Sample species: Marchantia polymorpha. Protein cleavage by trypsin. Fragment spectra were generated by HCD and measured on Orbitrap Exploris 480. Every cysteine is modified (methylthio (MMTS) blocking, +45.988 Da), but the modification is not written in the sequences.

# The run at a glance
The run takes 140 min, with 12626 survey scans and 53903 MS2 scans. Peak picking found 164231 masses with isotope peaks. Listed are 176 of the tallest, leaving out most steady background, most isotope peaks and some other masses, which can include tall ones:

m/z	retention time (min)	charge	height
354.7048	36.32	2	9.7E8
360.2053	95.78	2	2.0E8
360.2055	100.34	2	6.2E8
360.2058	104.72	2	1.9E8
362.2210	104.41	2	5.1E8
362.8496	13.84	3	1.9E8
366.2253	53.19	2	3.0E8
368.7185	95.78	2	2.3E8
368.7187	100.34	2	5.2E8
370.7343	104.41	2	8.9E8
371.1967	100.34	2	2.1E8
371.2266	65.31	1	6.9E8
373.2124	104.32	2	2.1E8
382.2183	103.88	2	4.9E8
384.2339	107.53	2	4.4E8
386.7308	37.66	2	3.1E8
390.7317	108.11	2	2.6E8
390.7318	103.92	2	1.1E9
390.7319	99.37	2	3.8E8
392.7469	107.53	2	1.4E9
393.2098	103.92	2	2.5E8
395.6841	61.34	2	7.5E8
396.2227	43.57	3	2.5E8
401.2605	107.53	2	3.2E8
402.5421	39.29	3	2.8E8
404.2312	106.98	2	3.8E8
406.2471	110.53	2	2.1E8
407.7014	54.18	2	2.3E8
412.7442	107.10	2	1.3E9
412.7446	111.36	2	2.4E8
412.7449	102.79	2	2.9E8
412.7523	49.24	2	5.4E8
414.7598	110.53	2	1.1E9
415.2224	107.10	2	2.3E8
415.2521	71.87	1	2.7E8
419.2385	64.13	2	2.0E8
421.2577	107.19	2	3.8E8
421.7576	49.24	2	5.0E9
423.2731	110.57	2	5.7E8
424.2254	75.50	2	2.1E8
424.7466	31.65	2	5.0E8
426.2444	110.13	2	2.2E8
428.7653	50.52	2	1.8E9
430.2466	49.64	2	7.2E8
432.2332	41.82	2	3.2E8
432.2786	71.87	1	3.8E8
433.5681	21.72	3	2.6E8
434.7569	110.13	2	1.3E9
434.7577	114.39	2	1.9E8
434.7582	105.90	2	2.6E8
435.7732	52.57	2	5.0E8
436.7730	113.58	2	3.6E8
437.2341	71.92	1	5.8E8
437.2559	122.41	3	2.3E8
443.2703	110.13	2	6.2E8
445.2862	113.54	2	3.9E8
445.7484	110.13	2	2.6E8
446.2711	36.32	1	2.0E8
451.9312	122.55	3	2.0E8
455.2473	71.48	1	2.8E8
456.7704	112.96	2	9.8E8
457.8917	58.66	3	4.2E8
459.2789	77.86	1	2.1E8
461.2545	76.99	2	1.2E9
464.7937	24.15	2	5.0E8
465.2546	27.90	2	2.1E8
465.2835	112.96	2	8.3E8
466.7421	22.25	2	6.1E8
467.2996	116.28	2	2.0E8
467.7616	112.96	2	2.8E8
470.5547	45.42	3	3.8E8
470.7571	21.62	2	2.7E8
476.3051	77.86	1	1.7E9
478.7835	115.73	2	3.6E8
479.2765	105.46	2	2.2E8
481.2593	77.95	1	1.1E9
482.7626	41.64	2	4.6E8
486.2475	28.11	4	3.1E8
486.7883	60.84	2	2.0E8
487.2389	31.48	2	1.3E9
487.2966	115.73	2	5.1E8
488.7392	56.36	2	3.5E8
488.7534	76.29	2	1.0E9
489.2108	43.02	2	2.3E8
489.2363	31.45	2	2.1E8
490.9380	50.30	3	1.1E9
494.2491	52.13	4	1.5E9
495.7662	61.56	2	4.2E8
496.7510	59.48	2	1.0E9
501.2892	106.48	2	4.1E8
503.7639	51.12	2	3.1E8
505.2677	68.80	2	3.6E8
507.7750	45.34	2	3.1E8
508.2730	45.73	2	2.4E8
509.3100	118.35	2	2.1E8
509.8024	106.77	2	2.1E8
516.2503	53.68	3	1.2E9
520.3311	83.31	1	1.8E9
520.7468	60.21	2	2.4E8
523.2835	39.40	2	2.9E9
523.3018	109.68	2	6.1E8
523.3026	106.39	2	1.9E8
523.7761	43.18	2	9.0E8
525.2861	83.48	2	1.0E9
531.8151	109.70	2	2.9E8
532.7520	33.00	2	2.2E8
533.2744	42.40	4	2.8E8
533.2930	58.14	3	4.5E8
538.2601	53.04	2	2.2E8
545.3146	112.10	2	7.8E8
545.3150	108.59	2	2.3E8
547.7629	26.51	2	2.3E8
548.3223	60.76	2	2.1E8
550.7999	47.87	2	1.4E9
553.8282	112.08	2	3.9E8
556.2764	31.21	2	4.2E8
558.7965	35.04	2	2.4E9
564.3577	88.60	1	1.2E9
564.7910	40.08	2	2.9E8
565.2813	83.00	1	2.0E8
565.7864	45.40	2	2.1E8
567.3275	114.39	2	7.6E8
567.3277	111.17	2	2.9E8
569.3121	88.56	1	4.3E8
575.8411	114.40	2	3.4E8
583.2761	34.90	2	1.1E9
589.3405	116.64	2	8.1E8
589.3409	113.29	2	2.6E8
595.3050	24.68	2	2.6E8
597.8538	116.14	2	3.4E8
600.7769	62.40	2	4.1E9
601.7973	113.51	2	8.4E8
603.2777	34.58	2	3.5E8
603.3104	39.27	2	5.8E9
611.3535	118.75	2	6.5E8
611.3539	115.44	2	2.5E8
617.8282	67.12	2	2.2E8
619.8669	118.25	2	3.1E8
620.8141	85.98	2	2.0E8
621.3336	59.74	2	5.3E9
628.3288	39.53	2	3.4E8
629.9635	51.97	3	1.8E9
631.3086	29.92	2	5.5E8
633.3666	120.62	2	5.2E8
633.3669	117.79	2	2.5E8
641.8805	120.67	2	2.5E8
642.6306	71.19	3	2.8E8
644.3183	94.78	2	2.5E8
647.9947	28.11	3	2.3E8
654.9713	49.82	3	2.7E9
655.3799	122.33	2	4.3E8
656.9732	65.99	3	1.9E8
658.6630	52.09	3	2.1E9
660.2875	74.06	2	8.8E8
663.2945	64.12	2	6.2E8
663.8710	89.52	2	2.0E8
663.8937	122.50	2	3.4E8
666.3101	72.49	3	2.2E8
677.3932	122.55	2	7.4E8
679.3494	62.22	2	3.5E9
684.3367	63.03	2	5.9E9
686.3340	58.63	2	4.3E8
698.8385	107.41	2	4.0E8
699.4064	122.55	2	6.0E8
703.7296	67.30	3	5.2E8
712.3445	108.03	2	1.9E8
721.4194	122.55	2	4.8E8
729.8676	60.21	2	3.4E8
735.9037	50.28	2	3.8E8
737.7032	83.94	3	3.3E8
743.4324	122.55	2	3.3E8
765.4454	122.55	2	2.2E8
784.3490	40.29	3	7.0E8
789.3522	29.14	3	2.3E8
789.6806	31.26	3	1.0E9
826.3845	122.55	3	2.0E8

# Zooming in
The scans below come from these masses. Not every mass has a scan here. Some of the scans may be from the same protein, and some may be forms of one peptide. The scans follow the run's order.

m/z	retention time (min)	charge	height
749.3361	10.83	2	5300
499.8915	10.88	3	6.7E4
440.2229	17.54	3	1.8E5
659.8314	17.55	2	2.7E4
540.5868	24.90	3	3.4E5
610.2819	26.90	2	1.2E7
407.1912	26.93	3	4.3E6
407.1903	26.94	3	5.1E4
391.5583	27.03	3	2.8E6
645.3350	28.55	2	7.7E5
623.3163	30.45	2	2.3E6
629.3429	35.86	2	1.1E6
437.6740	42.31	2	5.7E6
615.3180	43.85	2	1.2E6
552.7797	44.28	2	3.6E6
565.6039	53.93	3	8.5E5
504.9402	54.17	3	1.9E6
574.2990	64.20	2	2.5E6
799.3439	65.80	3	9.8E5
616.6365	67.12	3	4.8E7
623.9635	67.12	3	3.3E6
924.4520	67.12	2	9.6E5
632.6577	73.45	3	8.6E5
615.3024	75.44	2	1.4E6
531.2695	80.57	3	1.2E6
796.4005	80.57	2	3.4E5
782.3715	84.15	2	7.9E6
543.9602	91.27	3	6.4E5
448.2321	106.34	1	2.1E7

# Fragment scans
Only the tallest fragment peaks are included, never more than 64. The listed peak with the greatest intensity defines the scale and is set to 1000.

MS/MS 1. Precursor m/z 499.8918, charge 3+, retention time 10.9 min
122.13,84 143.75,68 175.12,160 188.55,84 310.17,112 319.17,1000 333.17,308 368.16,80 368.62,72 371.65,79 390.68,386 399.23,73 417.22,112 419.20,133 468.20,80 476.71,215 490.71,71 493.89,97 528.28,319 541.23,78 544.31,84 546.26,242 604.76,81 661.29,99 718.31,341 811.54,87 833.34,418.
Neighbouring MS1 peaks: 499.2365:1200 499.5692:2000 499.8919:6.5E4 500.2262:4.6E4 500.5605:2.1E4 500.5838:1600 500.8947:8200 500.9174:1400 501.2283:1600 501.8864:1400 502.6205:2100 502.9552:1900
What each peak is: 833.34 -> y7, 390.68 -> b6^2+, 718.31 -> y6, 528.28 -> b4, 333.17 -> b5^2+, 546.26 -> y4, 476.71 -> b8^2+, 175.12 -> y1, 419.20 -> b7^2+, 417.22 -> y3, 661.29 -> y5, 493.89 -> p-H2O^3+, 541.23 -> b9^2+, 399.23 -> b3
Interpretation: LREEHDGDENQR - very high, 99%
Source protein: non-specific serine/threonine protein kinase (AXG93_960s1320, A0A176VI23)

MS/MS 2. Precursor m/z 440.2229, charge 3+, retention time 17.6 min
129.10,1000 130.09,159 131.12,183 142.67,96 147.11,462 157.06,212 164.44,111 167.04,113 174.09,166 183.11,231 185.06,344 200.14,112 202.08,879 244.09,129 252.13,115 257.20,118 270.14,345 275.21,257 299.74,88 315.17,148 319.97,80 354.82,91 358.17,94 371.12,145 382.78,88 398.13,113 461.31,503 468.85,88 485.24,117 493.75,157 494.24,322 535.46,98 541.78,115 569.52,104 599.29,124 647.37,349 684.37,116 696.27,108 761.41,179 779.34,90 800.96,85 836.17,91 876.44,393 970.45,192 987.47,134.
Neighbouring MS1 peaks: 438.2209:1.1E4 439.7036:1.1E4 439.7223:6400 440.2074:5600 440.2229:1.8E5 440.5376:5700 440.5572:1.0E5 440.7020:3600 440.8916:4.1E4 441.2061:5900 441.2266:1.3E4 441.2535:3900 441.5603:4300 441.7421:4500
What each peak is: 129.10 -> y1-H2O, 202.08 -> b2, 461.31 -> y4, 147.11 -> y1, 876.44 -> y8, 647.37 -> y6, 185.06 -> b2-NH3, 494.24 -> y9-NH3^2+, 275.21 -> y2, 761.41 -> y7, 174.09 -> a2, 130.09 -> y1-NH3, 493.75 -> y9-H2O^2+, 315.17 -> b3, 987.47 -> y9-NH3, 244.09 -> int. QD, 257.20 -> y2-H2O
Interpretation: SNLQDNGESVKK - very high, 99%
Source protein: CNNM transmembrane domain-containing protein (Mp_6g20190, A0AAF6BU33)

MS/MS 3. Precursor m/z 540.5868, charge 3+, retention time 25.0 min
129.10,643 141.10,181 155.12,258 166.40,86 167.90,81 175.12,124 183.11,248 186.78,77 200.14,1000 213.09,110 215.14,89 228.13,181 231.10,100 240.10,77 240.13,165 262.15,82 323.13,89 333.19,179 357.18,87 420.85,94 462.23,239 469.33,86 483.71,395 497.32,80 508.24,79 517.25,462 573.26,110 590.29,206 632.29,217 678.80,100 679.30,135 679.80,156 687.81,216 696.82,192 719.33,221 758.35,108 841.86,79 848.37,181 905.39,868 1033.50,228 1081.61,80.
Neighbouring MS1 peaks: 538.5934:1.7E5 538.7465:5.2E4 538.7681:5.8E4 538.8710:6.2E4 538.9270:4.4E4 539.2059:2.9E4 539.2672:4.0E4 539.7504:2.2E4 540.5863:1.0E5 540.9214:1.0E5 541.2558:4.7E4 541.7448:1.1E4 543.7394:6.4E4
What each peak is: 200.14 -> a2, 905.39 -> y8, 517.25 -> y9^2+, 462.23 -> y4, 1033.50 -> y9, 719.33 -> y6, 632.29 -> y11^2+, 687.81 -> y12-H2O^2+, 590.29 -> y5, 696.82 -> y12^2+, 848.37 -> y7, 228.13 -> b2, 333.19 -> y3, 679.80 -> b12^2+, 175.12 -> y1, 213.09 -> int. ET-H2O, 573.26 -> y5-NH3, 231.10 -> int. ET, 357.18 -> b3, 262.15 -> y2, 508.24 -> y9-H2O^2+
Interpretation: NLETEKGEEQEASR - very high, 99%
Source protein: J domain-containing protein (AXG93_2116s1320, A0A176VLR4)

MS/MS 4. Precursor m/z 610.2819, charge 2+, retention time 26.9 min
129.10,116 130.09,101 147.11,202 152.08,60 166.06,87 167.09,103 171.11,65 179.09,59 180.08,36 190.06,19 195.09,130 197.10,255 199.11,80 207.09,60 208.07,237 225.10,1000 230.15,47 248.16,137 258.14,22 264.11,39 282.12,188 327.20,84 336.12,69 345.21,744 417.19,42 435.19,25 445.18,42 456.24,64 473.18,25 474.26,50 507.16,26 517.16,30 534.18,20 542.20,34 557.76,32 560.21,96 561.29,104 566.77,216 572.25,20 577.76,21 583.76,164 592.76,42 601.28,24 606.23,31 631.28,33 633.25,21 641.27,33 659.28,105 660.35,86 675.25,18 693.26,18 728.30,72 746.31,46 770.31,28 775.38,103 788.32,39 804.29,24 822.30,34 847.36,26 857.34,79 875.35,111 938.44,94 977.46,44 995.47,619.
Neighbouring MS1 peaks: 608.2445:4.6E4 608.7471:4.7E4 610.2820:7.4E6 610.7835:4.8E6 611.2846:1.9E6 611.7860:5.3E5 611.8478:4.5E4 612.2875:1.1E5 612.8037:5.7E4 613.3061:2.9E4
What each peak is: 225.10 -> b2, 345.21 -> y3, 995.47 -> y9, 197.10 -> a2, 566.77 -> y10^2+, 147.11 -> y1, 282.12 -> b3, 248.16 -> y2, 195.09 -> int. HG, 129.10 -> y1-H2O, 875.35 -> b8, 659.28 -> b6, 561.29 -> y5, 167.09 -> int. HG-CO, 775.38 -> y7, 130.09 -> y1-NH3, 560.21 -> b5, 938.44 -> y8, 660.35 -> y6, 327.20 -> y3-H2O, 199.11 -> int. PT, 857.34 -> b8-H2O, 728.30 -> b7-H2O, 336.12 -> int. GYD, 171.11 -> int. PT-CO, 456.24 -> y4-H2O, 207.09 -> b2-H2O, 474.26 -> y4, 230.15 -> y2-H2O, 746.31 -> b7, 977.46 -> y9-H2O, 417.19 -> a4, 445.18 -> b4, 264.11 -> b3-H2O, 542.20 -> b5-H2O, 631.28 -> a6, 641.27 -> b6-H2O, 557.76 -> y10-H2O^2+, 847.36 -> a8, 435.19 -> int. GYDV, 473.18 -> int. HGYD, 601.28 -> p-H2O^2+
Interpretation: SHGYDVSEPTK - very high, 99%
Source protein: carbonic anhydrase (AXG93_1865s1160, A0A176WG83)

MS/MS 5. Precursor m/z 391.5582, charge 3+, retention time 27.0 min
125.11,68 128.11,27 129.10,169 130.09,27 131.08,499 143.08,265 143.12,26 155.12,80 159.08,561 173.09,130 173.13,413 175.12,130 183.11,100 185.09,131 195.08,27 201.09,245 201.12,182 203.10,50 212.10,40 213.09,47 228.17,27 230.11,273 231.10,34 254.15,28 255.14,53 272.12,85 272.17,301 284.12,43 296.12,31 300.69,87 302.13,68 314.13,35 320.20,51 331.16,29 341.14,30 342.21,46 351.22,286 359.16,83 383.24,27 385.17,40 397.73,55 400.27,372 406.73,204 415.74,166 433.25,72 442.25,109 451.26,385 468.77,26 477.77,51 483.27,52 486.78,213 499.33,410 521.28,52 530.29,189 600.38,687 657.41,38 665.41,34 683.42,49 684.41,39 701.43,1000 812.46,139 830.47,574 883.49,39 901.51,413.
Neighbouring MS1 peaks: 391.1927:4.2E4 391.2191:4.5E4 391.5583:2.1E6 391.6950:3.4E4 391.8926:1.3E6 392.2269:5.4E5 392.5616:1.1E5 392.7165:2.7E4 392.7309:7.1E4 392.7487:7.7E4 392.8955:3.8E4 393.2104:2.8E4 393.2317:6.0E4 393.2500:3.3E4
What each peak is: 701.43 -> y6, 600.38 -> y5, 830.47 -> y7, 159.08 -> int. SA, 131.08 -> int. SA-CO, 173.13 -> a2, 499.33 -> y4, 400.27 -> y3, 272.17 -> y2, 351.22 -> y6^2+, 230.11 -> int. SAA, 143.08 -> int. AA, 201.09 -> int. AE, 486.78 -> y9^2+, 406.73 -> y7-H2O^2+, 530.29 -> y10^2+, 201.12 -> b2, 415.74 -> y7^2+, 812.46 -> y7-H2O, 185.09 -> int. TT-H2O, 173.09 -> int. AE-CO, 175.12 -> y1, 183.11 -> b2-H2O, 300.69 -> y5^2+, 272.12 -> int. AAE, 359.16 -> int. SAAE, 302.13 -> int. AET, 255.14 -> y2-NH3, 521.28 -> y10-H2O^2+, 477.77 -> y9-H2O^2+, 203.10 -> int. TT, 683.42 -> y6-H2O, 213.09 -> int. ET-H2O, 342.21 -> y6-H2O^2+, 284.12 -> int. AET-H2O, 212.10 -> int. SAA-H2O, 883.49 -> b9-H2O, 684.41 -> y6-NH3, 231.10 -> int. ET, 254.15 -> b3-H2O, 383.24 -> y3-NH3, 228.17 -> int. VK
Interpretation: LSAAETTVKPR - very high, 99%
Source protein: ATP-dependent RNA helicase (Mp_5g03860, A0AAF6BEP4)

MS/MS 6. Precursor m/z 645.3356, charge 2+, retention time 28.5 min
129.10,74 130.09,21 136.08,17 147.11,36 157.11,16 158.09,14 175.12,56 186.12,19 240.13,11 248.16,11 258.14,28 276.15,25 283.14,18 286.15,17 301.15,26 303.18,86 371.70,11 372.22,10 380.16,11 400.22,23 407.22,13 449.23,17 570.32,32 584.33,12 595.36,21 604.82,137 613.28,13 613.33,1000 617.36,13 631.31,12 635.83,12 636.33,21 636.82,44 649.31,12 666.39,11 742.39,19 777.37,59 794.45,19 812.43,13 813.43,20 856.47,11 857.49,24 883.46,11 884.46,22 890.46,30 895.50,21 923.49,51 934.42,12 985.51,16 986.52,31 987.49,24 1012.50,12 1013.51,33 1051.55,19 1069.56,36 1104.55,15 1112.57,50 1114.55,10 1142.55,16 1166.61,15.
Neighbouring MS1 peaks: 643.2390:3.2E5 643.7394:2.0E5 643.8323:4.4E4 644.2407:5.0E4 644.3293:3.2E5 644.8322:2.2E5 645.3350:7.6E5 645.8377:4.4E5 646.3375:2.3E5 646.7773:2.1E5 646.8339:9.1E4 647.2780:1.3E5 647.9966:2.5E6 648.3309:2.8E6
What each peak is: 129.10 -> y1-H2O, 777.37 -> y9, 636.82 -> p-NH3^2+, 147.11 -> y1, 570.32 -> b6, 890.46 -> y10, 301.15 -> b3, 400.22 -> b4, 636.33 -> p-H2O^2+, 130.09 -> y1-NH3, 186.12 -> b2, 283.14 -> b3-H2O, 449.23 -> y5, 1104.55 -> y12, 649.31 -> y7, 372.22 -> a4
Interpretation: GKDVIGAAETGSGK - very high, 99%
Source protein: ATP-dependent RNA helicase (Mp_5g03860, A0AAF6BEP4)

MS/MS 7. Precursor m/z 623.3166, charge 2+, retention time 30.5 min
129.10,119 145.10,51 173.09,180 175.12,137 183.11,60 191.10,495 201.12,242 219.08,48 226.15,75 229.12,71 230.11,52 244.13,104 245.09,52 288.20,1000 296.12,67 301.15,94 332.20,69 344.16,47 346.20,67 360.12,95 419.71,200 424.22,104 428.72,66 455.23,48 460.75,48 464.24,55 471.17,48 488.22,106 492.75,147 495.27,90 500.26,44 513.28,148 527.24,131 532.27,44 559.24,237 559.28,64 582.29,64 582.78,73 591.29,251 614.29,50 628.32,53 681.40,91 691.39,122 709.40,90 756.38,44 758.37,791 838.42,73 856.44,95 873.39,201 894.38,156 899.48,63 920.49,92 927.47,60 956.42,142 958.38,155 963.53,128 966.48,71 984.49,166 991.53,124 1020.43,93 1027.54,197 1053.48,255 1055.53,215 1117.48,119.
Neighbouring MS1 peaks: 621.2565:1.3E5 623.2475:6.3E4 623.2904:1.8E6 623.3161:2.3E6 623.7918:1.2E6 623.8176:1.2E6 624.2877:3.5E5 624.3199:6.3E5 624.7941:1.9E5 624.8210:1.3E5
What each peak is: 191.10 -> y2, 201.12 -> a2, 1055.53 -> b10, 419.71 -> b7-H2O^2+, 1027.54 -> a10, 173.09 -> y2-H2O, 984.49 -> b9, 513.28 -> b4, 492.75 -> b9^2+, 991.53 -> b10-CH4SO, 691.39 -> b6-H2O, 244.13 -> y3-H2O, 856.44 -> b7, 301.15 -> y4-H2O, 920.49 -> b9-CH4SO, 681.40 -> a6, 495.27 -> b4-H2O, 709.40 -> b6, 838.42 -> b7-H2O, 229.12 -> b2, 966.48 -> b9-H2O, 346.20 -> b6-H2O^2+, 428.72 -> b7^2+, 899.48 -> a8, 927.47 -> b8, 464.24 -> b8^2+, 230.11 -> int. GAT, 455.23 -> b8-H2O^2+, 344.16 -> int. PVM[Oxidation], 500.26 -> int. RPVM[Oxidation]
Interpretation: EVQRPVM[Oxidation]AGATA - very high, 99%
Source protein: carbonic anhydrase (AXG93_1865s1160, A0A176WG83)

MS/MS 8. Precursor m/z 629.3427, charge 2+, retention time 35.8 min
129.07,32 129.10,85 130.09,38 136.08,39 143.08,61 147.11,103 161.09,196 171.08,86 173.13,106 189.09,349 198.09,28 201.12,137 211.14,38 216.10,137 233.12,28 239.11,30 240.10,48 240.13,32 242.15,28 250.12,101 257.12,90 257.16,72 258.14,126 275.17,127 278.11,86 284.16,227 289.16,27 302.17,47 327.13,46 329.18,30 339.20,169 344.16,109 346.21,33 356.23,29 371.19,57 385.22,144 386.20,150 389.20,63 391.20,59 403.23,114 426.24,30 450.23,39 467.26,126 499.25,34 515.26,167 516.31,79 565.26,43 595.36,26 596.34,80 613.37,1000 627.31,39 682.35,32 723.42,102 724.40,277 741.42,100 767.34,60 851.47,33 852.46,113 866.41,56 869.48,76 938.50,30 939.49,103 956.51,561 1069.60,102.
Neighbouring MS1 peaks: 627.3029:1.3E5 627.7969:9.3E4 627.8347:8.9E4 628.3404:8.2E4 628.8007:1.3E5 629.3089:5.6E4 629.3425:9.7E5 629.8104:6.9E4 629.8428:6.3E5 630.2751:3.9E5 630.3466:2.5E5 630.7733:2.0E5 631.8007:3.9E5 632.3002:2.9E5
What each peak is: 613.37 -> y5, 956.51 -> y8, 189.09 -> b2, 724.40 -> y6-NH3, 284.16 -> b3-H2O, 161.09 -> a2, 339.20 -> int. QPL, 386.20 -> y3-NH3, 385.22 -> y3-H2O, 201.12 -> int. SI, 216.10 -> int. SQ, 275.17 -> y2, 467.26 -> int. QQPL, 258.14 -> y2-NH3, 403.23 -> y3, 852.46 -> y7-NH3, 344.16 -> int. SQQ, 173.13 -> int. SI-CO, 939.49 -> y8-NH3, 147.11 -> y1, 1069.60 -> y9, 741.42 -> y6, 257.12 -> int. QQ, 171.08 -> b2-H2O, 129.10 -> y1-H2O, 596.34 -> y5-NH3, 516.31 -> y4, 869.48 -> y7, 257.16 -> y2-H2O, 389.20 -> b4, 371.19 -> b4-H2O, 302.17 -> b3, 627.31 -> b6-H2O, 211.14 -> int. PL, 130.09 -> y1-NH3, 499.25 -> b5-H2O, 938.50 -> y8-H2O, 329.18 -> int. ISQ, 242.15 -> int. LQ, 198.09 -> int. SQ-H2O
Interpretation: TSISQQPLQQK - very high, 99%
Source protein: CNNM transmembrane domain-containing protein (Mp_6g20190, A0AAF6BU33)

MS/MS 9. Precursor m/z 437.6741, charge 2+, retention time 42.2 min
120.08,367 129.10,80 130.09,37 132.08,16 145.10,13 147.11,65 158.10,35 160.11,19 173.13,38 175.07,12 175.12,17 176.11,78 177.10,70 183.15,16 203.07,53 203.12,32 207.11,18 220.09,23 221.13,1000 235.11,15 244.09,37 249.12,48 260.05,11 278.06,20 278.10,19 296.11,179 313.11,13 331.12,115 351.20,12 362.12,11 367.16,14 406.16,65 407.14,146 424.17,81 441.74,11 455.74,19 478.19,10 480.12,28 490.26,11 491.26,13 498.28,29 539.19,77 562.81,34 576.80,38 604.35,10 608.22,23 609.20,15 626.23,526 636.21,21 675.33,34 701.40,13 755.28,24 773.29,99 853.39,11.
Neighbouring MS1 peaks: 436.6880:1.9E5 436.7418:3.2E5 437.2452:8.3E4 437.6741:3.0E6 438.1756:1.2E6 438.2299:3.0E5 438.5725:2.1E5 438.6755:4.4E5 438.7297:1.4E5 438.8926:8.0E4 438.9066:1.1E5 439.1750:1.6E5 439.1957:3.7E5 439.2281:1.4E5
What each peak is: 221.13 -> a2, 626.23 -> y5, 120.08 -> F immonium, 296.11 -> y2, 407.14 -> y3-NH3, 331.12 -> int. SDQ, 773.29 -> y6, 424.17 -> y3, 129.10 -> y1-H2O, 539.19 -> y4, 406.16 -> y3-H2O, 147.11 -> y1, 203.07 -> int. SD, 249.12 -> b2, 130.09 -> y1-NH3, 244.09 -> int. DQ, 480.12 -> int. SDQC, 755.28 -> y6-H2O, 608.22 -> y5-H2O, 278.06 -> int. QC, 278.10 -> y2-H2O, 207.11 -> int. FS-CO, 609.20 -> y5-NH3, 235.11 -> int. FS, 313.11 -> int. SDQ-H2O, 175.07 -> int. SD-CO, 478.19 -> int. FSDQ
Interpretation: TFSDQCK - very high, 99%
Source protein: carbonic anhydrase (AXG93_1865s1160, A0A176WG83)

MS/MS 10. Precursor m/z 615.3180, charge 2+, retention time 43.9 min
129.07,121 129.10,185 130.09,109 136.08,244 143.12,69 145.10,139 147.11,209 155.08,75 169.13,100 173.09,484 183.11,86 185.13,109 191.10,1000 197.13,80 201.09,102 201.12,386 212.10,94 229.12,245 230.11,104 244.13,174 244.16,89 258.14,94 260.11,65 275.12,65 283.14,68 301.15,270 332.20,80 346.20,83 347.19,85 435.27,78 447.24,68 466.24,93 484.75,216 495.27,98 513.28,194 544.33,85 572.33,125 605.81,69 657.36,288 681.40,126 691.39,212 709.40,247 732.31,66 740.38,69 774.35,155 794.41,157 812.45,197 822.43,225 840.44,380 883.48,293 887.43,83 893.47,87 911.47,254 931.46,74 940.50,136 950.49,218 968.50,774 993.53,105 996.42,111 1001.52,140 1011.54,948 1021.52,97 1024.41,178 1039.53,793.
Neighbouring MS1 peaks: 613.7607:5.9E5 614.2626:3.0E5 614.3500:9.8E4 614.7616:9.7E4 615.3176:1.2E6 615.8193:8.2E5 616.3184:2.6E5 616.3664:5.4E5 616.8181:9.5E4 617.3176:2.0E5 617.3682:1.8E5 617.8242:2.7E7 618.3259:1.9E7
Compared with scan 7, this peptide measures about 16.00 Da lighter. The peaks in common include scan 7's b2, b4, b6 and y2. Shifted by that mass, divided by the ion's charge: that scan's b7 to 840.44, b8 to 911.47, b9 to 968.50, b9^2+ to 484.75, b10 to 1039.53.
What each peak is: 191.10 -> y2, 1011.54 -> a10, 1039.53 -> b10, 968.50 -> b9, 173.09 -> y2-H2O, 201.12 -> a2, 840.44 -> b7, 883.48 -> a8, 301.15 -> y4-H2O, 911.47 -> b8, 709.40 -> b6, 229.12 -> b2, 822.43 -> b7-H2O, 950.49 -> b9-H2O, 484.75 -> b9^2+, 691.39 -> b6-H2O, 812.45 -> a7, 513.28 -> b4, 244.13 -> y3-H2O, 1001.52 -> y10, 940.50 -> a9, 681.40 -> a6, 129.07 -> int. AG, 230.11 -> int. GAT, 169.13 -> int. PV-CO, 495.27 -> b4-H2O, 1021.52 -> b10-H2O, 212.10 -> int. GAT-H2O, 893.47 -> b8-H2O, 346.20 -> b6-H2O^2+, 197.13 -> int. PV, 447.24 -> b8-H2O^2+, 260.11 -> int. MAG
Interpretation: EVQRPVMAGATA - very high, 99%
Source protein: carbonic anhydrase (AXG93_1865s1160, A0A176WG83)

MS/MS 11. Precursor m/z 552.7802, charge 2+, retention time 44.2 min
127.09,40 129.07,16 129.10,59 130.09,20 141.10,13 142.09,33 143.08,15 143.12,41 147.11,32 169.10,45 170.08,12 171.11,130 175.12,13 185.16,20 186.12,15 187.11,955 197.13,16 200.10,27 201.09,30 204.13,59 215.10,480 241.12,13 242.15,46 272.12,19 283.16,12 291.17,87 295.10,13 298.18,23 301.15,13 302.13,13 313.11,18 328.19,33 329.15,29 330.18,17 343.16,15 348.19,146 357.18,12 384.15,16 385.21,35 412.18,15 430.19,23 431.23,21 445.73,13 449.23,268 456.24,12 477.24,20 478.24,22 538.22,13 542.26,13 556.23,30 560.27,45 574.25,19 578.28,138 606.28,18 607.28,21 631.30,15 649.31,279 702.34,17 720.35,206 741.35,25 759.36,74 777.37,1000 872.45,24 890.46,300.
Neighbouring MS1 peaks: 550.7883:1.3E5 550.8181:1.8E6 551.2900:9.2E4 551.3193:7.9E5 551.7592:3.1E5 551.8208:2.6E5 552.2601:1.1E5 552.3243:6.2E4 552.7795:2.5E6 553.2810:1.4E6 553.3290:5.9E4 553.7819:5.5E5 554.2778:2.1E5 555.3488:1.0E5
Relative to scan 6, the neutral mass is about 185.11 Da lighter. Shared peaks include scan 6's y1, y5, y7, y9 and y10. Shifted by that mass: that scan's b4 to 215.10 (b2 here), b6 to 385.21 (b4 here).
What each peak is: 777.37 -> y9, 187.11 -> a2, 215.10 -> b2, 890.46 -> y10, 649.31 -> y7, 449.23 -> y5, 720.35 -> y8, 348.19 -> y4, 578.28 -> y6, 171.11 -> int. IG, 291.17 -> y3, 759.36 -> y9-H2O, 129.10 -> y1-H2O, 204.13 -> y2, 242.15 -> int. IGA, 560.27 -> y6-H2O, 143.12 -> int. IG-CO, 385.21 -> b4, 328.19 -> b3, 147.11 -> y1, 201.09 -> int. AE, 329.15 -> int. GAAE, 200.10 -> int. GAA, 872.45 -> y10-H2O, 431.23 -> y5-H2O, 130.09 -> y1-NH3, 272.12 -> int. AAE, 702.34 -> y8-H2O, 330.18 -> y4-H2O, 129.07 -> int. GA, 143.08 -> int. AA, 631.30 -> y7-H2O, 186.12 -> y2-H2O, 445.73 -> y10^2+, 302.13 -> int. AET, 456.24 -> b5
Interpretation: DVIGAAETGSGK - very high, 99%
Source protein: ATP-dependent RNA helicase (Mp_5g03860, A0AAF6BEP4)

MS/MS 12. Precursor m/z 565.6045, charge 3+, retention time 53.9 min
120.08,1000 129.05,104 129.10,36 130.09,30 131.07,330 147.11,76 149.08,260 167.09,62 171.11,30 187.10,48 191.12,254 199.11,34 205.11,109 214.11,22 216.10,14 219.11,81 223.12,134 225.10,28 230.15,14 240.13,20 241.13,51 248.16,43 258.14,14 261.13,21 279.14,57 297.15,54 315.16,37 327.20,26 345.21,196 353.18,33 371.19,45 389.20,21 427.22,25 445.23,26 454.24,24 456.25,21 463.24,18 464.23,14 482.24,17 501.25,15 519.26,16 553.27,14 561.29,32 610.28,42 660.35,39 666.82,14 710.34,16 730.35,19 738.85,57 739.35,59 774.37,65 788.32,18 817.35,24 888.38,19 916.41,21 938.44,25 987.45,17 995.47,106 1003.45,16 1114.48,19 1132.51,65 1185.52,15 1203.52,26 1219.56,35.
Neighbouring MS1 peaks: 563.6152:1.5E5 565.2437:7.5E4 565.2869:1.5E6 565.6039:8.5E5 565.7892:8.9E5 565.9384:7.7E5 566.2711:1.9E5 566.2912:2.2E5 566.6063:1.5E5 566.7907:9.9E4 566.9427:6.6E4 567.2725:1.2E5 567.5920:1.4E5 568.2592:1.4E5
Against scan 4, this peptide measures about 475.24 Da heavier. Recurring here: that scan's y1, y2, y3, y5, y6, y8 and y9.
What each peak is: 120.08 -> F immonium, 191.12 -> a2, 345.21 -> y3, 995.47 -> y9, 219.11 -> b2, 147.11 -> y1, 774.37 -> y15^2+, 739.35 -> b8-H2O, 738.85 -> y14^2+, 248.16 -> y2, 610.28 -> y11^2+, 660.35 -> y6, 129.10 -> y1-H2O, 1219.56 -> y11, 199.11 -> int. PT, 561.29 -> y5, 130.09 -> y1-NH3, 171.11 -> int. PT-CO, 225.10 -> int. SH, 327.20 -> y3-H2O, 938.44 -> y8, 456.25 -> y4-H2O, 240.13 -> int. GSL-H2O, 710.34 -> y13^2+, 666.82 -> y12^2+, 258.14 -> int. GSL, 230.15 -> y2-H2O, 216.10 -> int. AGS
Interpretation: FAGSLSHGYDVSEPTK - very high, 99%
Source protein: carbonic anhydrase (AXG93_1865s1160, A0A176WG83)

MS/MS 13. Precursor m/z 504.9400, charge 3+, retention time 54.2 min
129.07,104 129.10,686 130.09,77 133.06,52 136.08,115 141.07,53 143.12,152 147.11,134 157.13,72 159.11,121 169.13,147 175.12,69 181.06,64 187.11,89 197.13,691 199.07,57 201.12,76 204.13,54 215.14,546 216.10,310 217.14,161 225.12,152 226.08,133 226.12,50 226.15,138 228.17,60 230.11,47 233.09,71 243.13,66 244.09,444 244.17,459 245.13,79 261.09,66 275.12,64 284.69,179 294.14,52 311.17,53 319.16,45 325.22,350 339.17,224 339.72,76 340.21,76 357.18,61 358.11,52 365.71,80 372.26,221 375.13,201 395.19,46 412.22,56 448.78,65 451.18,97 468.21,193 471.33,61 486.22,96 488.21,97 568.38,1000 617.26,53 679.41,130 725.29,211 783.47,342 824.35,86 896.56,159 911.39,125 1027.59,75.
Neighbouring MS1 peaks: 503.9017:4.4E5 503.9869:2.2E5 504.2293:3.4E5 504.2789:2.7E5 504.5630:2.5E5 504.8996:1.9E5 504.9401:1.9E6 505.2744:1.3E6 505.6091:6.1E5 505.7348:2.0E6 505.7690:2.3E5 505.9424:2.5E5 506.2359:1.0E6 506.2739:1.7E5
What each peak is: 568.38 -> y5, 197.13 -> int. PV, 129.10 -> y1-H2O, 215.14 -> a2, 244.17 -> y2, 244.09 -> int. NE, 325.22 -> int. PVK, 783.47 -> y7, 216.10 -> int. SQ, 339.17 -> b3-H2O, 372.26 -> y3, 375.13 -> int. NEM, 468.21 -> b4-H2O, 284.69 -> y5^2+, 217.14 -> int. ML-CO, 896.56 -> y8, 225.12 -> b2-H2O, 169.13 -> int. PV-CO, 226.15 -> y2-H2O, 147.11 -> y1, 226.08 -> int. NE-H2O, 679.41 -> y6-NH3, 488.21 -> int. LNEM, 486.22 -> b4, 245.13 -> int. ML, 130.09 -> y1-NH3, 340.21 -> y6-NH3^2+, 201.12 -> int. LS, 1027.59 -> y9, 233.09 -> int. EM-CO, 261.09 -> int. EM, 243.13 -> b2, 448.78 -> y8^2+, 357.18 -> b3, 471.33 -> y4, 228.17 -> int. VK, 412.22 -> int. SQPV, 617.26 -> b5, 226.12 -> int. QP
Interpretation: ELNEMLSQPVKPK - very high, 99%
Source protein: ATP-dependent RNA helicase (Mp_5g03860, A0AAF6BEP4)

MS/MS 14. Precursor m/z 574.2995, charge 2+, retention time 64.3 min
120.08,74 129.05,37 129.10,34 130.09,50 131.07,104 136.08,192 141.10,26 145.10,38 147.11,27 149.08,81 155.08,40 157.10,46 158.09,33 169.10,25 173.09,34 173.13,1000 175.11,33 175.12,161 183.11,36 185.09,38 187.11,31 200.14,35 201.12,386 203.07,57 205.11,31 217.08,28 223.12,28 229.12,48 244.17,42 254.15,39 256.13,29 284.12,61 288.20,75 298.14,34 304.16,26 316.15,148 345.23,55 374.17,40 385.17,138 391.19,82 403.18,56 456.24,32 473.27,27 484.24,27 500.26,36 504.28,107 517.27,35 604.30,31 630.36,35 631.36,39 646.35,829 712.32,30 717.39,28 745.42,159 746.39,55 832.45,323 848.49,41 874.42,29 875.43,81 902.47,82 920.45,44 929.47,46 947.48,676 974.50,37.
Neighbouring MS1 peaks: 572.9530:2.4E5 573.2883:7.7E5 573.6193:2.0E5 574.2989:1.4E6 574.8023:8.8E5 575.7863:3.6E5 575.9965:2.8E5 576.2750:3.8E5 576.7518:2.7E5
What each peak is: 173.13 -> a2, 646.35 -> y6, 947.48 -> y9, 201.12 -> b2, 832.45 -> y8, 175.12 -> y1, 745.42 -> y7, 316.15 -> b3, 385.17 -> b4-H2O, 504.28 -> y4, 391.19 -> y3, 203.07 -> int. DS, 403.18 -> b4, 229.12 -> int. LD, 929.47 -> y9-H2O, 374.17 -> y3-NH3, 183.11 -> b2-H2O, 298.14 -> b3-H2O, 158.09 -> y1-NH3, 187.11 -> int. SV, 217.08 -> int. SE, 484.24 -> b5-H2O, 304.16 -> y2, 169.10 -> int. SV-H2O
Interpretation: SLDSVAALSER - very high, 99%
Source protein: ATP-dependent RNA helicase (Mp_5g03860, A0AAF6BEP4)

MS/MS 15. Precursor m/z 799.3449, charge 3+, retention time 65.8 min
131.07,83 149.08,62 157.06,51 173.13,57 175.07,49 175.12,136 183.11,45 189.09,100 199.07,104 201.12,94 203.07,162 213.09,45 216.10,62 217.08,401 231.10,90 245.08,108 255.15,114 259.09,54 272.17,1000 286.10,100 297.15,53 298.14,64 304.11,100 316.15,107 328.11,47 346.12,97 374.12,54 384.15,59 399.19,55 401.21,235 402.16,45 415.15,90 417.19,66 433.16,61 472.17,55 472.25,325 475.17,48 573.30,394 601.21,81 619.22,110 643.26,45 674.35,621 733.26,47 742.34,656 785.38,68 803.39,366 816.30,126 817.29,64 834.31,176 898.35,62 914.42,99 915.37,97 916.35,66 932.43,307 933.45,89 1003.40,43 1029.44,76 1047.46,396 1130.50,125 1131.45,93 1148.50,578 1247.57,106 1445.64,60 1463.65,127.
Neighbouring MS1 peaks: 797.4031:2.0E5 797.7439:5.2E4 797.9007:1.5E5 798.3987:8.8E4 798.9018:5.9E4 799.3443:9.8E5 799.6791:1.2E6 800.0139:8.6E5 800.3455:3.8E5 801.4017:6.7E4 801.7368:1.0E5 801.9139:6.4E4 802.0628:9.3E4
What each peak is: 272.17 -> y2, 674.35 -> y6, 1148.50 -> y10, 217.08 -> int. DT, 1047.46 -> y9, 573.30 -> y5, 803.39 -> y7, 472.25 -> y4, 932.43 -> y8, 401.21 -> y3, 834.31 -> b8, 203.07 -> b2, 175.12 -> y1, 1463.65 -> y13, 816.30 -> b8-H2O, 1130.50 -> y10-H2O, 255.15 -> y2-NH3, 619.22 -> b6, 245.08 -> int. DE, 316.15 -> int. VSE, 1247.57 -> y11, 199.07 -> int. DT-H2O, 189.09 -> int. DT-CO, 286.10 -> b3-H2O, 304.11 -> b3, 914.42 -> y8-H2O, 346.12 -> int. DTE, 915.37 -> b9-H2O, 201.12 -> int. TV, 1131.45 -> b11-H2O, 231.10 -> int. TE, 415.15 -> b4-H2O, 601.21 -> b6-H2O, 1029.44 -> y9-H2O, 785.38 -> y7-H2O, 916.35 -> b9-NH3, 417.19 -> int. TVSE, 298.14 -> int. AEP, 817.29 -> b8-NH3, 216.10 -> int. NT, 433.16 -> b4, 1445.64 -> y13-H2O, 173.13 -> int. TV-CO, 399.19 -> int. TAEP, 472.17 -> b5-H2O, 259.09 -> int. EE, 374.12 -> int. DEE, 175.07 -> a2, 475.17 -> int. TDEE, 733.26 -> b7, 328.11 -> int. DTE-H2O, 213.09 -> int. TE-H2O, 402.16 -> int. GENT, 183.11 -> int. TV-H2O
Interpretation: SDTEGENTVSEVTDEETTAEPR - very high, 99%
Source protein: ATP-dependent RNA helicase (Mp_5g03860, A0AAF6BEP4)

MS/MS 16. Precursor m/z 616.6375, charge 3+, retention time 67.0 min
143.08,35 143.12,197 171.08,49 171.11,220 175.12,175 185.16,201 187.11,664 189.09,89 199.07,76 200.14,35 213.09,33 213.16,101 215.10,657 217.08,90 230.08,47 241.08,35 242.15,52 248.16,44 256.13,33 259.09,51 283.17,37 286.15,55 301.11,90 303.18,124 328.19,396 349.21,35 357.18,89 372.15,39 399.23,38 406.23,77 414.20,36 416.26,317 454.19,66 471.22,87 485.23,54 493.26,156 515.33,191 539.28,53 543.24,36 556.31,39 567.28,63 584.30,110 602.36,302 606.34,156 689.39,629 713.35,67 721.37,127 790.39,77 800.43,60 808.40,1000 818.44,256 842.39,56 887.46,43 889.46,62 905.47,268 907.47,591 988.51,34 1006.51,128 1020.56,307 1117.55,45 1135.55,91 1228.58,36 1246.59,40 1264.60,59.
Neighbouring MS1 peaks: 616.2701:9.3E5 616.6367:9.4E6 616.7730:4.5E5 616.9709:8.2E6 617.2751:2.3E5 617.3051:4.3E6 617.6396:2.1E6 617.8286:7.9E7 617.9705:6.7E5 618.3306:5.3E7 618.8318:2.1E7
What each peak is: 187.11 -> int. SV, 689.39 -> y6, 416.26 -> y3, 602.36 -> y5, 905.47 -> y8, 818.44 -> y7, 171.11 -> b2, 185.16 -> int. VL-CO, 143.12 -> a2, 515.33 -> y4, 175.12 -> y1, 1006.51 -> y9, 303.18 -> y2, 584.30 -> b6, 213.16 -> int. VL, 1135.55 -> y10, 217.08 -> int. SE, 301.11 -> int. ADN, 189.09 -> int. TS, 357.18 -> b4, 471.22 -> b5, 199.07 -> int. SE-H2O, 713.35 -> b7, 454.19 -> b5-NH3, 567.28 -> b6-NH3, 800.43 -> y7-H2O, 1264.60 -> y11, 842.39 -> b8, 286.15 -> y2-NH3, 242.15 -> b3, 259.09 -> int. EE, 171.08 -> int. TS-H2O, 230.08 -> int. DN, 1117.55 -> y10-H2O, 887.46 -> y8-H2O, 1246.59 -> y11-H2O, 556.31 -> a6, 372.15 -> int. AADN, 399.23 -> y3-NH3, 414.20 -> int. ADNI, 241.08 -> int. EE-H2O, 143.08 -> int. AA, 988.51 -> y9-H2O
Interpretation: VAADNIEETSESSVLQR - very high, 99%
Source protein: carbonic anhydrase (AXG93_1865s1160, A0A176WG83)

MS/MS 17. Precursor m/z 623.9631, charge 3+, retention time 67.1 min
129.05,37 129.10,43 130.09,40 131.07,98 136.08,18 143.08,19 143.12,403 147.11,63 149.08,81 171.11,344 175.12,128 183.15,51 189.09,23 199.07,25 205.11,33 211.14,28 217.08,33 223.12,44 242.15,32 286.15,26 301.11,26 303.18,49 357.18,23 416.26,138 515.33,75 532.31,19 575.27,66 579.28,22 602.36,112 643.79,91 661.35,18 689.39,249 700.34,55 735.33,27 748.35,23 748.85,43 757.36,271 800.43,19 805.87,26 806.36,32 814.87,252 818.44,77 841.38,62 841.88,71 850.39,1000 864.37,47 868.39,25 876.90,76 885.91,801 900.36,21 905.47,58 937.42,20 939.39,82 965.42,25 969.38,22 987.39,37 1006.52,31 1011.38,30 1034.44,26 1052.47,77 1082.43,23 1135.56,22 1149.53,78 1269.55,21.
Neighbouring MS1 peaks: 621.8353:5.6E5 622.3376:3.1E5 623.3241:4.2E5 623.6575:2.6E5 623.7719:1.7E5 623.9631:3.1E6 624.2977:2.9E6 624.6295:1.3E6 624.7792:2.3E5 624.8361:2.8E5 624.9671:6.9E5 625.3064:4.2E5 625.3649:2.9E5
Against scan 16, this peptide measures about 21.98 Da heavier. The peaks in common include that scan's y2, y3, y4, y5, y6, y7, y8 and y9. Shifted by that mass: scan 16's b8 to 864.37.
What each peak is: 850.39 -> y15^2+, 885.91 -> y16^2+, 143.12 -> a2, 171.11 -> b2, 757.36 -> y13^2+, 814.87 -> y14^2+, 689.39 -> y6, 416.26 -> y3, 175.12 -> y1, 602.36 -> y5, 643.79 -> y11^2+, 818.44 -> y7, 876.90 -> y16-H2O^2+, 515.33 -> y4, 841.88 -> y15-NH3^2+, 841.38 -> y15-H2O^2+, 905.47 -> y8, 700.34 -> y12^2+, 303.18 -> y2, 864.37 -> b8, 748.85 -> y13-NH3^2+, 217.08 -> int. SE, 242.15 -> b3, 806.36 -> y14-NH3^2+, 1006.52 -> y9, 1034.44 -> b10-H2O, 286.15 -> y2-NH3, 301.11 -> int. ADN, 805.87 -> y14-H2O^2+, 199.07 -> int. SE-H2O, 965.42 -> b9, 189.09 -> int. TS, 748.35 -> y13-H2O^2+, 357.18 -> b4, 579.28 -> y10^2+, 1269.55 -> y11-NH3, 937.42 -> a9, 143.08 -> int. AA, 800.43 -> y7-H2O
Interpretation: VAADNIEETSESSVLQR with a sodium ion in place of a proton (+21.982 Da) (unlocalised) - high, 90%
Source protein: carbonic anhydrase (AXG93_1865s1160, A0A176WG83)

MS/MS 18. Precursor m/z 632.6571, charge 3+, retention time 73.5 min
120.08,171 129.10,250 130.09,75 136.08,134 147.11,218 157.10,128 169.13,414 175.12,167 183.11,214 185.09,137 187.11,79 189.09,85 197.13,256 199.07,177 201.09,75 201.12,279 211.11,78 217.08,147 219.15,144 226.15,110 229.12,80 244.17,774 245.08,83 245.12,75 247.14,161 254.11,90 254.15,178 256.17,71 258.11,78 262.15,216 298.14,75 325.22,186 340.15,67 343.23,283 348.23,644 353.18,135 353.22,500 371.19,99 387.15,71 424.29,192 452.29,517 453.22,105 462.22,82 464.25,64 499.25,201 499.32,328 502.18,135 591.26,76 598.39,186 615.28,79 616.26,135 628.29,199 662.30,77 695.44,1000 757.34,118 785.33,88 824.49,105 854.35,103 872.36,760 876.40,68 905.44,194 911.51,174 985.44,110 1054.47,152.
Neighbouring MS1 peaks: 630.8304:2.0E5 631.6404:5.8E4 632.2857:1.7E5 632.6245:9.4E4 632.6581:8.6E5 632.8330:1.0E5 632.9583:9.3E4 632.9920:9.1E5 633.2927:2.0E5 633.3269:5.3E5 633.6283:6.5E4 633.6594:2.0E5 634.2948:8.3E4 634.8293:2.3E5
What each peak is: 695.44 -> y7, 244.17 -> y2, 872.36 -> b8, 348.23 -> y7^2+, 452.29 -> int. PVGVV, 353.22 -> int. PVGV, 169.13 -> int. PV-CO, 499.32 -> y5, 343.23 -> y3, 201.12 -> int. LS, 197.13 -> int. PV, 129.10 -> y1-H2O, 147.11 -> y1, 183.11 -> int. LS-H2O, 499.25 -> b5, 628.29 -> b6, 424.29 -> y4-H2O, 325.22 -> y3-H2O, 598.39 -> y6, 254.15 -> int. PVG, 199.07 -> int. SE-H2O, 911.51 -> y9, 1054.47 -> b10-H2O, 217.08 -> int. SE, 185.09 -> b2, 353.18 -> b4-H2O, 502.18 -> int. QEED, 157.10 -> a2, 757.34 -> b7, 226.15 -> y2-H2O, 985.44 -> b9, 824.49 -> y8, 854.35 -> b8-H2O, 371.19 -> b4, 254.11 -> b3-H2O, 189.09 -> int. SE-CO, 245.08 -> int. ED, 229.12 -> int. DL, 187.11 -> int. SV, 258.11 -> int. QE, 130.09 -> y1-NH3, 387.15 -> int. QEE, 256.17 -> int. VGV
Interpretation: SPSVQEEDLSEPVGVVPK - very high, 99%
Source protein: ATP-dependent RNA helicase (Mp_5g03860, A0AAF6BEP4)

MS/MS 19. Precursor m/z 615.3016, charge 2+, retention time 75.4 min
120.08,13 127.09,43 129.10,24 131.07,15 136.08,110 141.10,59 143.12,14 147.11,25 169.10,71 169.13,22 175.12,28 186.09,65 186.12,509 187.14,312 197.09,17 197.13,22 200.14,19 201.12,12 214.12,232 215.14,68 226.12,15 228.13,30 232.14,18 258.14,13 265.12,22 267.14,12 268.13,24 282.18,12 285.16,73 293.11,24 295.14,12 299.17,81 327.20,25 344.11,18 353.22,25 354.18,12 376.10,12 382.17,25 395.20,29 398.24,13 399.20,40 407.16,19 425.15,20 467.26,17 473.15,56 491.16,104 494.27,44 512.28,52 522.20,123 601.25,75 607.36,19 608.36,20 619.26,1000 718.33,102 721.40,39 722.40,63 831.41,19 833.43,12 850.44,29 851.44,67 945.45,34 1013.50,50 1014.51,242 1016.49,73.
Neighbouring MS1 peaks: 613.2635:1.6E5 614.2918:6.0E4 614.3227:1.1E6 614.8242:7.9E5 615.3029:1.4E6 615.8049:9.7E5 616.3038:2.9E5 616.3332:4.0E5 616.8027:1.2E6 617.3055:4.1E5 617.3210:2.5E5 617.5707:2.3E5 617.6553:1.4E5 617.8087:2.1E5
What each peak is: 619.26 -> y5, 186.12 -> a2, 214.12 -> b2, 522.20 -> y4, 718.33 -> y6, 299.17 -> int. ANL, 601.25 -> y5-H2O, 285.16 -> b3, 1016.49 -> y9, 186.09 -> int. AN, 473.15 -> int. PPCE, 512.28 -> b5, 494.27 -> b5-H2O, 399.20 -> b4, 945.45 -> y8, 228.13 -> int. NL, 327.20 -> int. NLV, 147.11 -> y1, 382.17 -> b4-NH3, 268.13 -> b3-NH3, 129.10 -> y1-H2O, 169.13 -> int. VP-CO, 197.13 -> int. VP, 425.15 -> y3, 200.14 -> int. NL-CO, 831.41 -> y7, 344.11 -> int. PPC, 197.09 -> b2-NH3, 398.24 -> int. VANL, 258.14 -> y2-H2O, 376.10 -> int. PCE, 267.14 -> b3-H2O
Interpretation: NVANLVPPCEK - very high, 99%
Source protein: carbonic anhydrase (AXG93_1865s1160, A0A176WG83)

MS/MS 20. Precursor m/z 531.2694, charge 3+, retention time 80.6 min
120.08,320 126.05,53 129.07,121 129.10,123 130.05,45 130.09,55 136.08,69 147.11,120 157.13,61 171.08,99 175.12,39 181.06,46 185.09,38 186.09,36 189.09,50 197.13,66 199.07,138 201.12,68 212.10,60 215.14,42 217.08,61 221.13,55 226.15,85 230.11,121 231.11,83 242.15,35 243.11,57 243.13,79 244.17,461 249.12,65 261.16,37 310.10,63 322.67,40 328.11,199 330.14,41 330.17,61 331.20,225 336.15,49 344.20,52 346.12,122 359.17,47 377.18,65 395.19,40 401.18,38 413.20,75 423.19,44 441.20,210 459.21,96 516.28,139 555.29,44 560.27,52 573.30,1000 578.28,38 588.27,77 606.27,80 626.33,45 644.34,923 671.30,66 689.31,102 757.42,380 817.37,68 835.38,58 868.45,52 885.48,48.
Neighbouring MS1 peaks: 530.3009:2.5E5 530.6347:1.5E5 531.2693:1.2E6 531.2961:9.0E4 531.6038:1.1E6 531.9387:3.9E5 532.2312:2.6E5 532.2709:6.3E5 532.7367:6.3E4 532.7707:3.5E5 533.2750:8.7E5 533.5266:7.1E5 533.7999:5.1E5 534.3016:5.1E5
What each peak is: 573.30 -> y6, 644.34 -> y7, 244.17 -> y2, 757.42 -> y8, 120.08 -> F immonium, 331.20 -> y3, 441.20 -> b4-H2O, 328.11 -> b3-H2O, 516.28 -> y5, 199.07 -> b2-H2O, 129.10 -> y1-H2O, 346.12 -> b3, 230.11 -> int. TQ, 129.07 -> int. AG, 147.11 -> y1, 689.31 -> b6-H2O, 459.21 -> b4, 226.15 -> y2-H2O, 231.11 -> int. FT-H2O, 606.27 -> b5, 243.13 -> int. EL, 588.27 -> b5-H2O, 817.37 -> b7-H2O, 377.18 -> int. FTQ, 249.12 -> int. FT, 217.08 -> b2, 330.17 -> int. SEL, 212.10 -> int. TQ-H2O, 835.38 -> b7, 243.11 -> int. GGQ, 221.13 -> y4-H2O^2+, 130.09 -> y1-NH3, 868.45 -> y9-NH3, 189.09 -> a2, 885.48 -> y9, 359.17 -> int. FTQ-H2O, 626.33 -> y7-H2O, 555.29 -> y6-H2O, 215.14 -> int. EL-CO, 330.14 -> int. GGQS, 322.67 -> y7^2+, 578.28 -> a5, 185.09 -> int. SP, 261.16 -> int. LF, 186.09 -> int. GQ, 242.15 -> int. QL
Interpretation: ESELFTQLAGGQSPK - very high, 99%
Source protein: carbonic anhydrase (AXG93_1865s1160, A0A176WG83)

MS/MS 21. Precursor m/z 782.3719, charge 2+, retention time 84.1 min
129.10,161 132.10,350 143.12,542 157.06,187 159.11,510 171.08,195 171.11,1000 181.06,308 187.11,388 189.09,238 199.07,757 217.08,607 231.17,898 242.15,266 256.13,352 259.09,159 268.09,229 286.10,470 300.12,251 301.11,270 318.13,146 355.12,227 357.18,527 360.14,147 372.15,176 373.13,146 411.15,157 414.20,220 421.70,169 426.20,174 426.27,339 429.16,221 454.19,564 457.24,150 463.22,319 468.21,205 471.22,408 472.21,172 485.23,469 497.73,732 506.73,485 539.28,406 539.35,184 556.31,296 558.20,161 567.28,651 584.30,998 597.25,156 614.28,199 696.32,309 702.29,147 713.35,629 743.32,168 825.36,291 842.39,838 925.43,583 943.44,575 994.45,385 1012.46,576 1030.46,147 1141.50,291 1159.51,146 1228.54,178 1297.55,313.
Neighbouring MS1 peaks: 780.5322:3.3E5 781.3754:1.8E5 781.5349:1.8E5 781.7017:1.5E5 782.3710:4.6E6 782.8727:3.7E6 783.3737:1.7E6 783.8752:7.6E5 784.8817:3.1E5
Compared with scan 16, the neutral mass is about 284.16 Da lighter. Shared peaks include scan 16's b2, b3, b4, b5, b6, b7 and b8. Moved by the same mass: that scan's y3 to 132.10 (y1 here), y4 to 231.17 (y2 here).
What each peak is: 171.11 -> b2, 584.30 -> b6, 231.17 -> y2, 842.39 -> b8, 199.07 -> int. SE-H2O, 567.28 -> b6-NH3, 713.35 -> b7, 217.08 -> int. SE, 925.43 -> b9-H2O, 1012.46 -> b10-H2O, 943.44 -> b9, 454.19 -> b5-NH3, 143.12 -> a2, 357.18 -> b4, 159.11 -> int. SV-CO, 471.22 -> b5, 187.11 -> int. SV, 132.10 -> y1, 696.32 -> b7-NH3, 556.31 -> a6, 1141.50 -> b11-H2O, 825.36 -> b8-NH3, 301.11 -> int. ADN, 242.15 -> b3, 300.12 -> int. ETS-H2O, 189.09 -> int. TS, 414.20 -> int. ADNI, 171.08 -> int. TS-H2O, 1228.54 -> b12-H2O, 372.15 -> int. AADN, 259.09 -> int. EE, 360.14 -> int. EET, 1030.46 -> b10, 1159.51 -> b11, 318.13 -> int. ETS
Interpretation: VAADNIEETSESSVL - very high, 99%
Source protein: carbonic anhydrase (AXG93_1865s1160, A0A176WG83)

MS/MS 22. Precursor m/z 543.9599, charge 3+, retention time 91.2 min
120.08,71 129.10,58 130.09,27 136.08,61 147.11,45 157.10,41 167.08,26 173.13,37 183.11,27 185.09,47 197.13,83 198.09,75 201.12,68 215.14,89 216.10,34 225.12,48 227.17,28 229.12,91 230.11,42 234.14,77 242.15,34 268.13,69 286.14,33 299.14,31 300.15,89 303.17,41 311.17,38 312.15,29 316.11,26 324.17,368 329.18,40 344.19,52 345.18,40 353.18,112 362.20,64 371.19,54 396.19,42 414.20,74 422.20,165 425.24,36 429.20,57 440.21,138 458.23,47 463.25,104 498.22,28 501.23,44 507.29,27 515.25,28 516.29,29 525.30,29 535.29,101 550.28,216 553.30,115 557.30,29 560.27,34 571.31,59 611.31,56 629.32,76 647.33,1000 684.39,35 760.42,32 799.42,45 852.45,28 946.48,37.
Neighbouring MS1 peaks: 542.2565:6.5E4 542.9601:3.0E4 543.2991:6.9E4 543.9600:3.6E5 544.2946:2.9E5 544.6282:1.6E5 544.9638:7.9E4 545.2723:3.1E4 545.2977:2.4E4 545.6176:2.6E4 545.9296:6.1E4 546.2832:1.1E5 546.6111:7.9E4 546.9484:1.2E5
What each peak is: 647.33 -> y6, 324.17 -> y6^2+, 550.28 -> y5, 440.21 -> b4-H2O, 553.30 -> b5-H2O, 353.18 -> b3-H2O, 463.25 -> y4, 229.12 -> int. ID, 300.15 -> int. IDA, 215.14 -> a2, 234.14 -> y2, 629.32 -> y6-H2O, 198.09 -> int. QS-H2O, 414.20 -> int. PSTQ, 268.13 -> int. PST-H2O, 201.12 -> int. SI, 362.20 -> y3, 571.31 -> b5, 129.10 -> y1-H2O, 371.19 -> b3, 344.19 -> y3-H2O, 225.12 -> b2-H2O, 185.09 -> int. PS, 458.23 -> b4, 799.42 -> b7, 147.11 -> y1, 501.23 -> int. PSTQS, 230.11 -> int. TQ, 157.10 -> int. PS-CO, 329.18 -> int. LQS, 345.18 -> y3-NH3, 311.17 -> int. LQS-H2O, 946.48 -> y9, 173.13 -> int. SI-CO, 684.39 -> b6, 216.10 -> int. QS, 242.15 -> int. LQ, 286.14 -> int. PST, 760.42 -> y7, 852.45 -> b8-H2O, 227.17 -> int. II, 130.09 -> y1-NH3, 183.11 -> int. SI-H2O, 167.08 -> int. PS-H2O
Interpretation: ELQSIIDALPSTQSK - very high, 99%
Source protein: ATP-dependent RNA helicase (Mp_5g03860, A0AAF6BEP4)

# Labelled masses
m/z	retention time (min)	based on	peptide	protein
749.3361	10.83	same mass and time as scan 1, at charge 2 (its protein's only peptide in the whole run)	LREEHDGDENQR	non-specific serine/threonine protein kinase (A0A176VI23) (rests on one peptide)
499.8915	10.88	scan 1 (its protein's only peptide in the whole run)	LREEHDGDENQR	non-specific serine/threonine protein kinase (A0A176VI23) (rests on one peptide)
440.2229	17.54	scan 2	SNLQDNGESVKK	CNNM transmembrane domain-containing protein (A0AAF6BU33)
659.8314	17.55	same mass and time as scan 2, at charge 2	SNLQDNGESVKK	CNNM transmembrane domain-containing protein (A0AAF6BU33)
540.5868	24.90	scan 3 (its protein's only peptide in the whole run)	NLETEKGEEQEASR	J domain-containing protein (A0A176VLR4) (rests on one peptide)
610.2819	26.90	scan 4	SHGYDVSEPTK	carbonic anhydrase (A0A176WG83)
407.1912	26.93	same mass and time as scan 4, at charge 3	SHGYDVSEPTK	carbonic anhydrase (A0A176WG83)
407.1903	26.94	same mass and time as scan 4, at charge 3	SHGYDVSEPTK	carbonic anhydrase (A0A176WG83)
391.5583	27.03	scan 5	LSAAETTVKPR	ATP-dependent RNA helicase (A0AAF6BEP4)
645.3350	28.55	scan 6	GKDVIGAAETGSGK	ATP-dependent RNA helicase (A0AAF6BEP4)
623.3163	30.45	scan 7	EVQRPVM[Oxidation]AGATA	carbonic anhydrase (A0A176WG83)
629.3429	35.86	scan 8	TSISQQPLQQK	CNNM transmembrane domain-containing protein (A0AAF6BU33)
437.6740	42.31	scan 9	TFSDQCK	carbonic anhydrase (A0A176WG83)
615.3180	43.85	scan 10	EVQRPVMAGATA	carbonic anhydrase (A0A176WG83)
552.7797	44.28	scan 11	DVIGAAETGSGK	ATP-dependent RNA helicase (A0AAF6BEP4)
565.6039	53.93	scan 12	FAGSLSHGYDVSEPTK	carbonic anhydrase (A0A176WG83)
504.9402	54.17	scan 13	ELNEMLSQPVKPK	ATP-dependent RNA helicase (A0AAF6BEP4)
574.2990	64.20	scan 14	SLDSVAALSER	ATP-dependent RNA helicase (A0AAF6BEP4)
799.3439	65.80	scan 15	SDTEGENTVSEVTDEETTAEPR	ATP-dependent RNA helicase (A0AAF6BEP4)
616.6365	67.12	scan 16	VAADNIEETSESSVLQR	carbonic anhydrase (A0A176WG83)
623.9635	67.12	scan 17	VAADNIEETSESSVLQR plus a sodium ion in place of a proton (+21.982 Da), site not determined	carbonic anhydrase (A0A176WG83)
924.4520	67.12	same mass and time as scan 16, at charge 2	VAADNIEETSESSVLQR	carbonic anhydrase (A0A176WG83)
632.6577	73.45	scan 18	SPSVQEEDLSEPVGVVPK	ATP-dependent RNA helicase (A0AAF6BEP4)
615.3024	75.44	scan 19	NVANLVPPCEK	carbonic anhydrase (A0A176WG83)
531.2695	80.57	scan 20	ESELFTQLAGGQSPK	carbonic anhydrase (A0A176WG83)
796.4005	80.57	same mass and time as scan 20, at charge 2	ESELFTQLAGGQSPK	carbonic anhydrase (A0A176WG83)
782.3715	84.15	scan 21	VAADNIEETSESSVL	carbonic anhydrase (A0A176WG83)
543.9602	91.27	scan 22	ELQSIIDALPSTQSK	ATP-dependent RNA helicase (A0AAF6BEP4)
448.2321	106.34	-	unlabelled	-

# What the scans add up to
- Scans 2 and 8: 2 peptides of CNNM transmembrane domain-containing protein (Mp_6g20190, A0AAF6BU33). These scans cover residues 543-565 of its 573 residues.
- Scans 4, 7, 9, 10, 12, 16, 17, 19, 20 and 21: 8 peptides of carbonic anhydrase (AXG93_1865s1160, A0A176WG83). These scans cover residues 116-148, 164-178, 207-217, 290-296 and 343-354 of its 354 residues.
- Scans 5, 6, 11, 13, 14, 15, 18 and 22: 8 peptides of ATP-dependent RNA helicase (Mp_5g03860, A0AAF6BEP4). These scans cover residues 156-177, 226-243, 324-337, 476-490, 551-561, 814-826 and 889-899 of its 908 residues.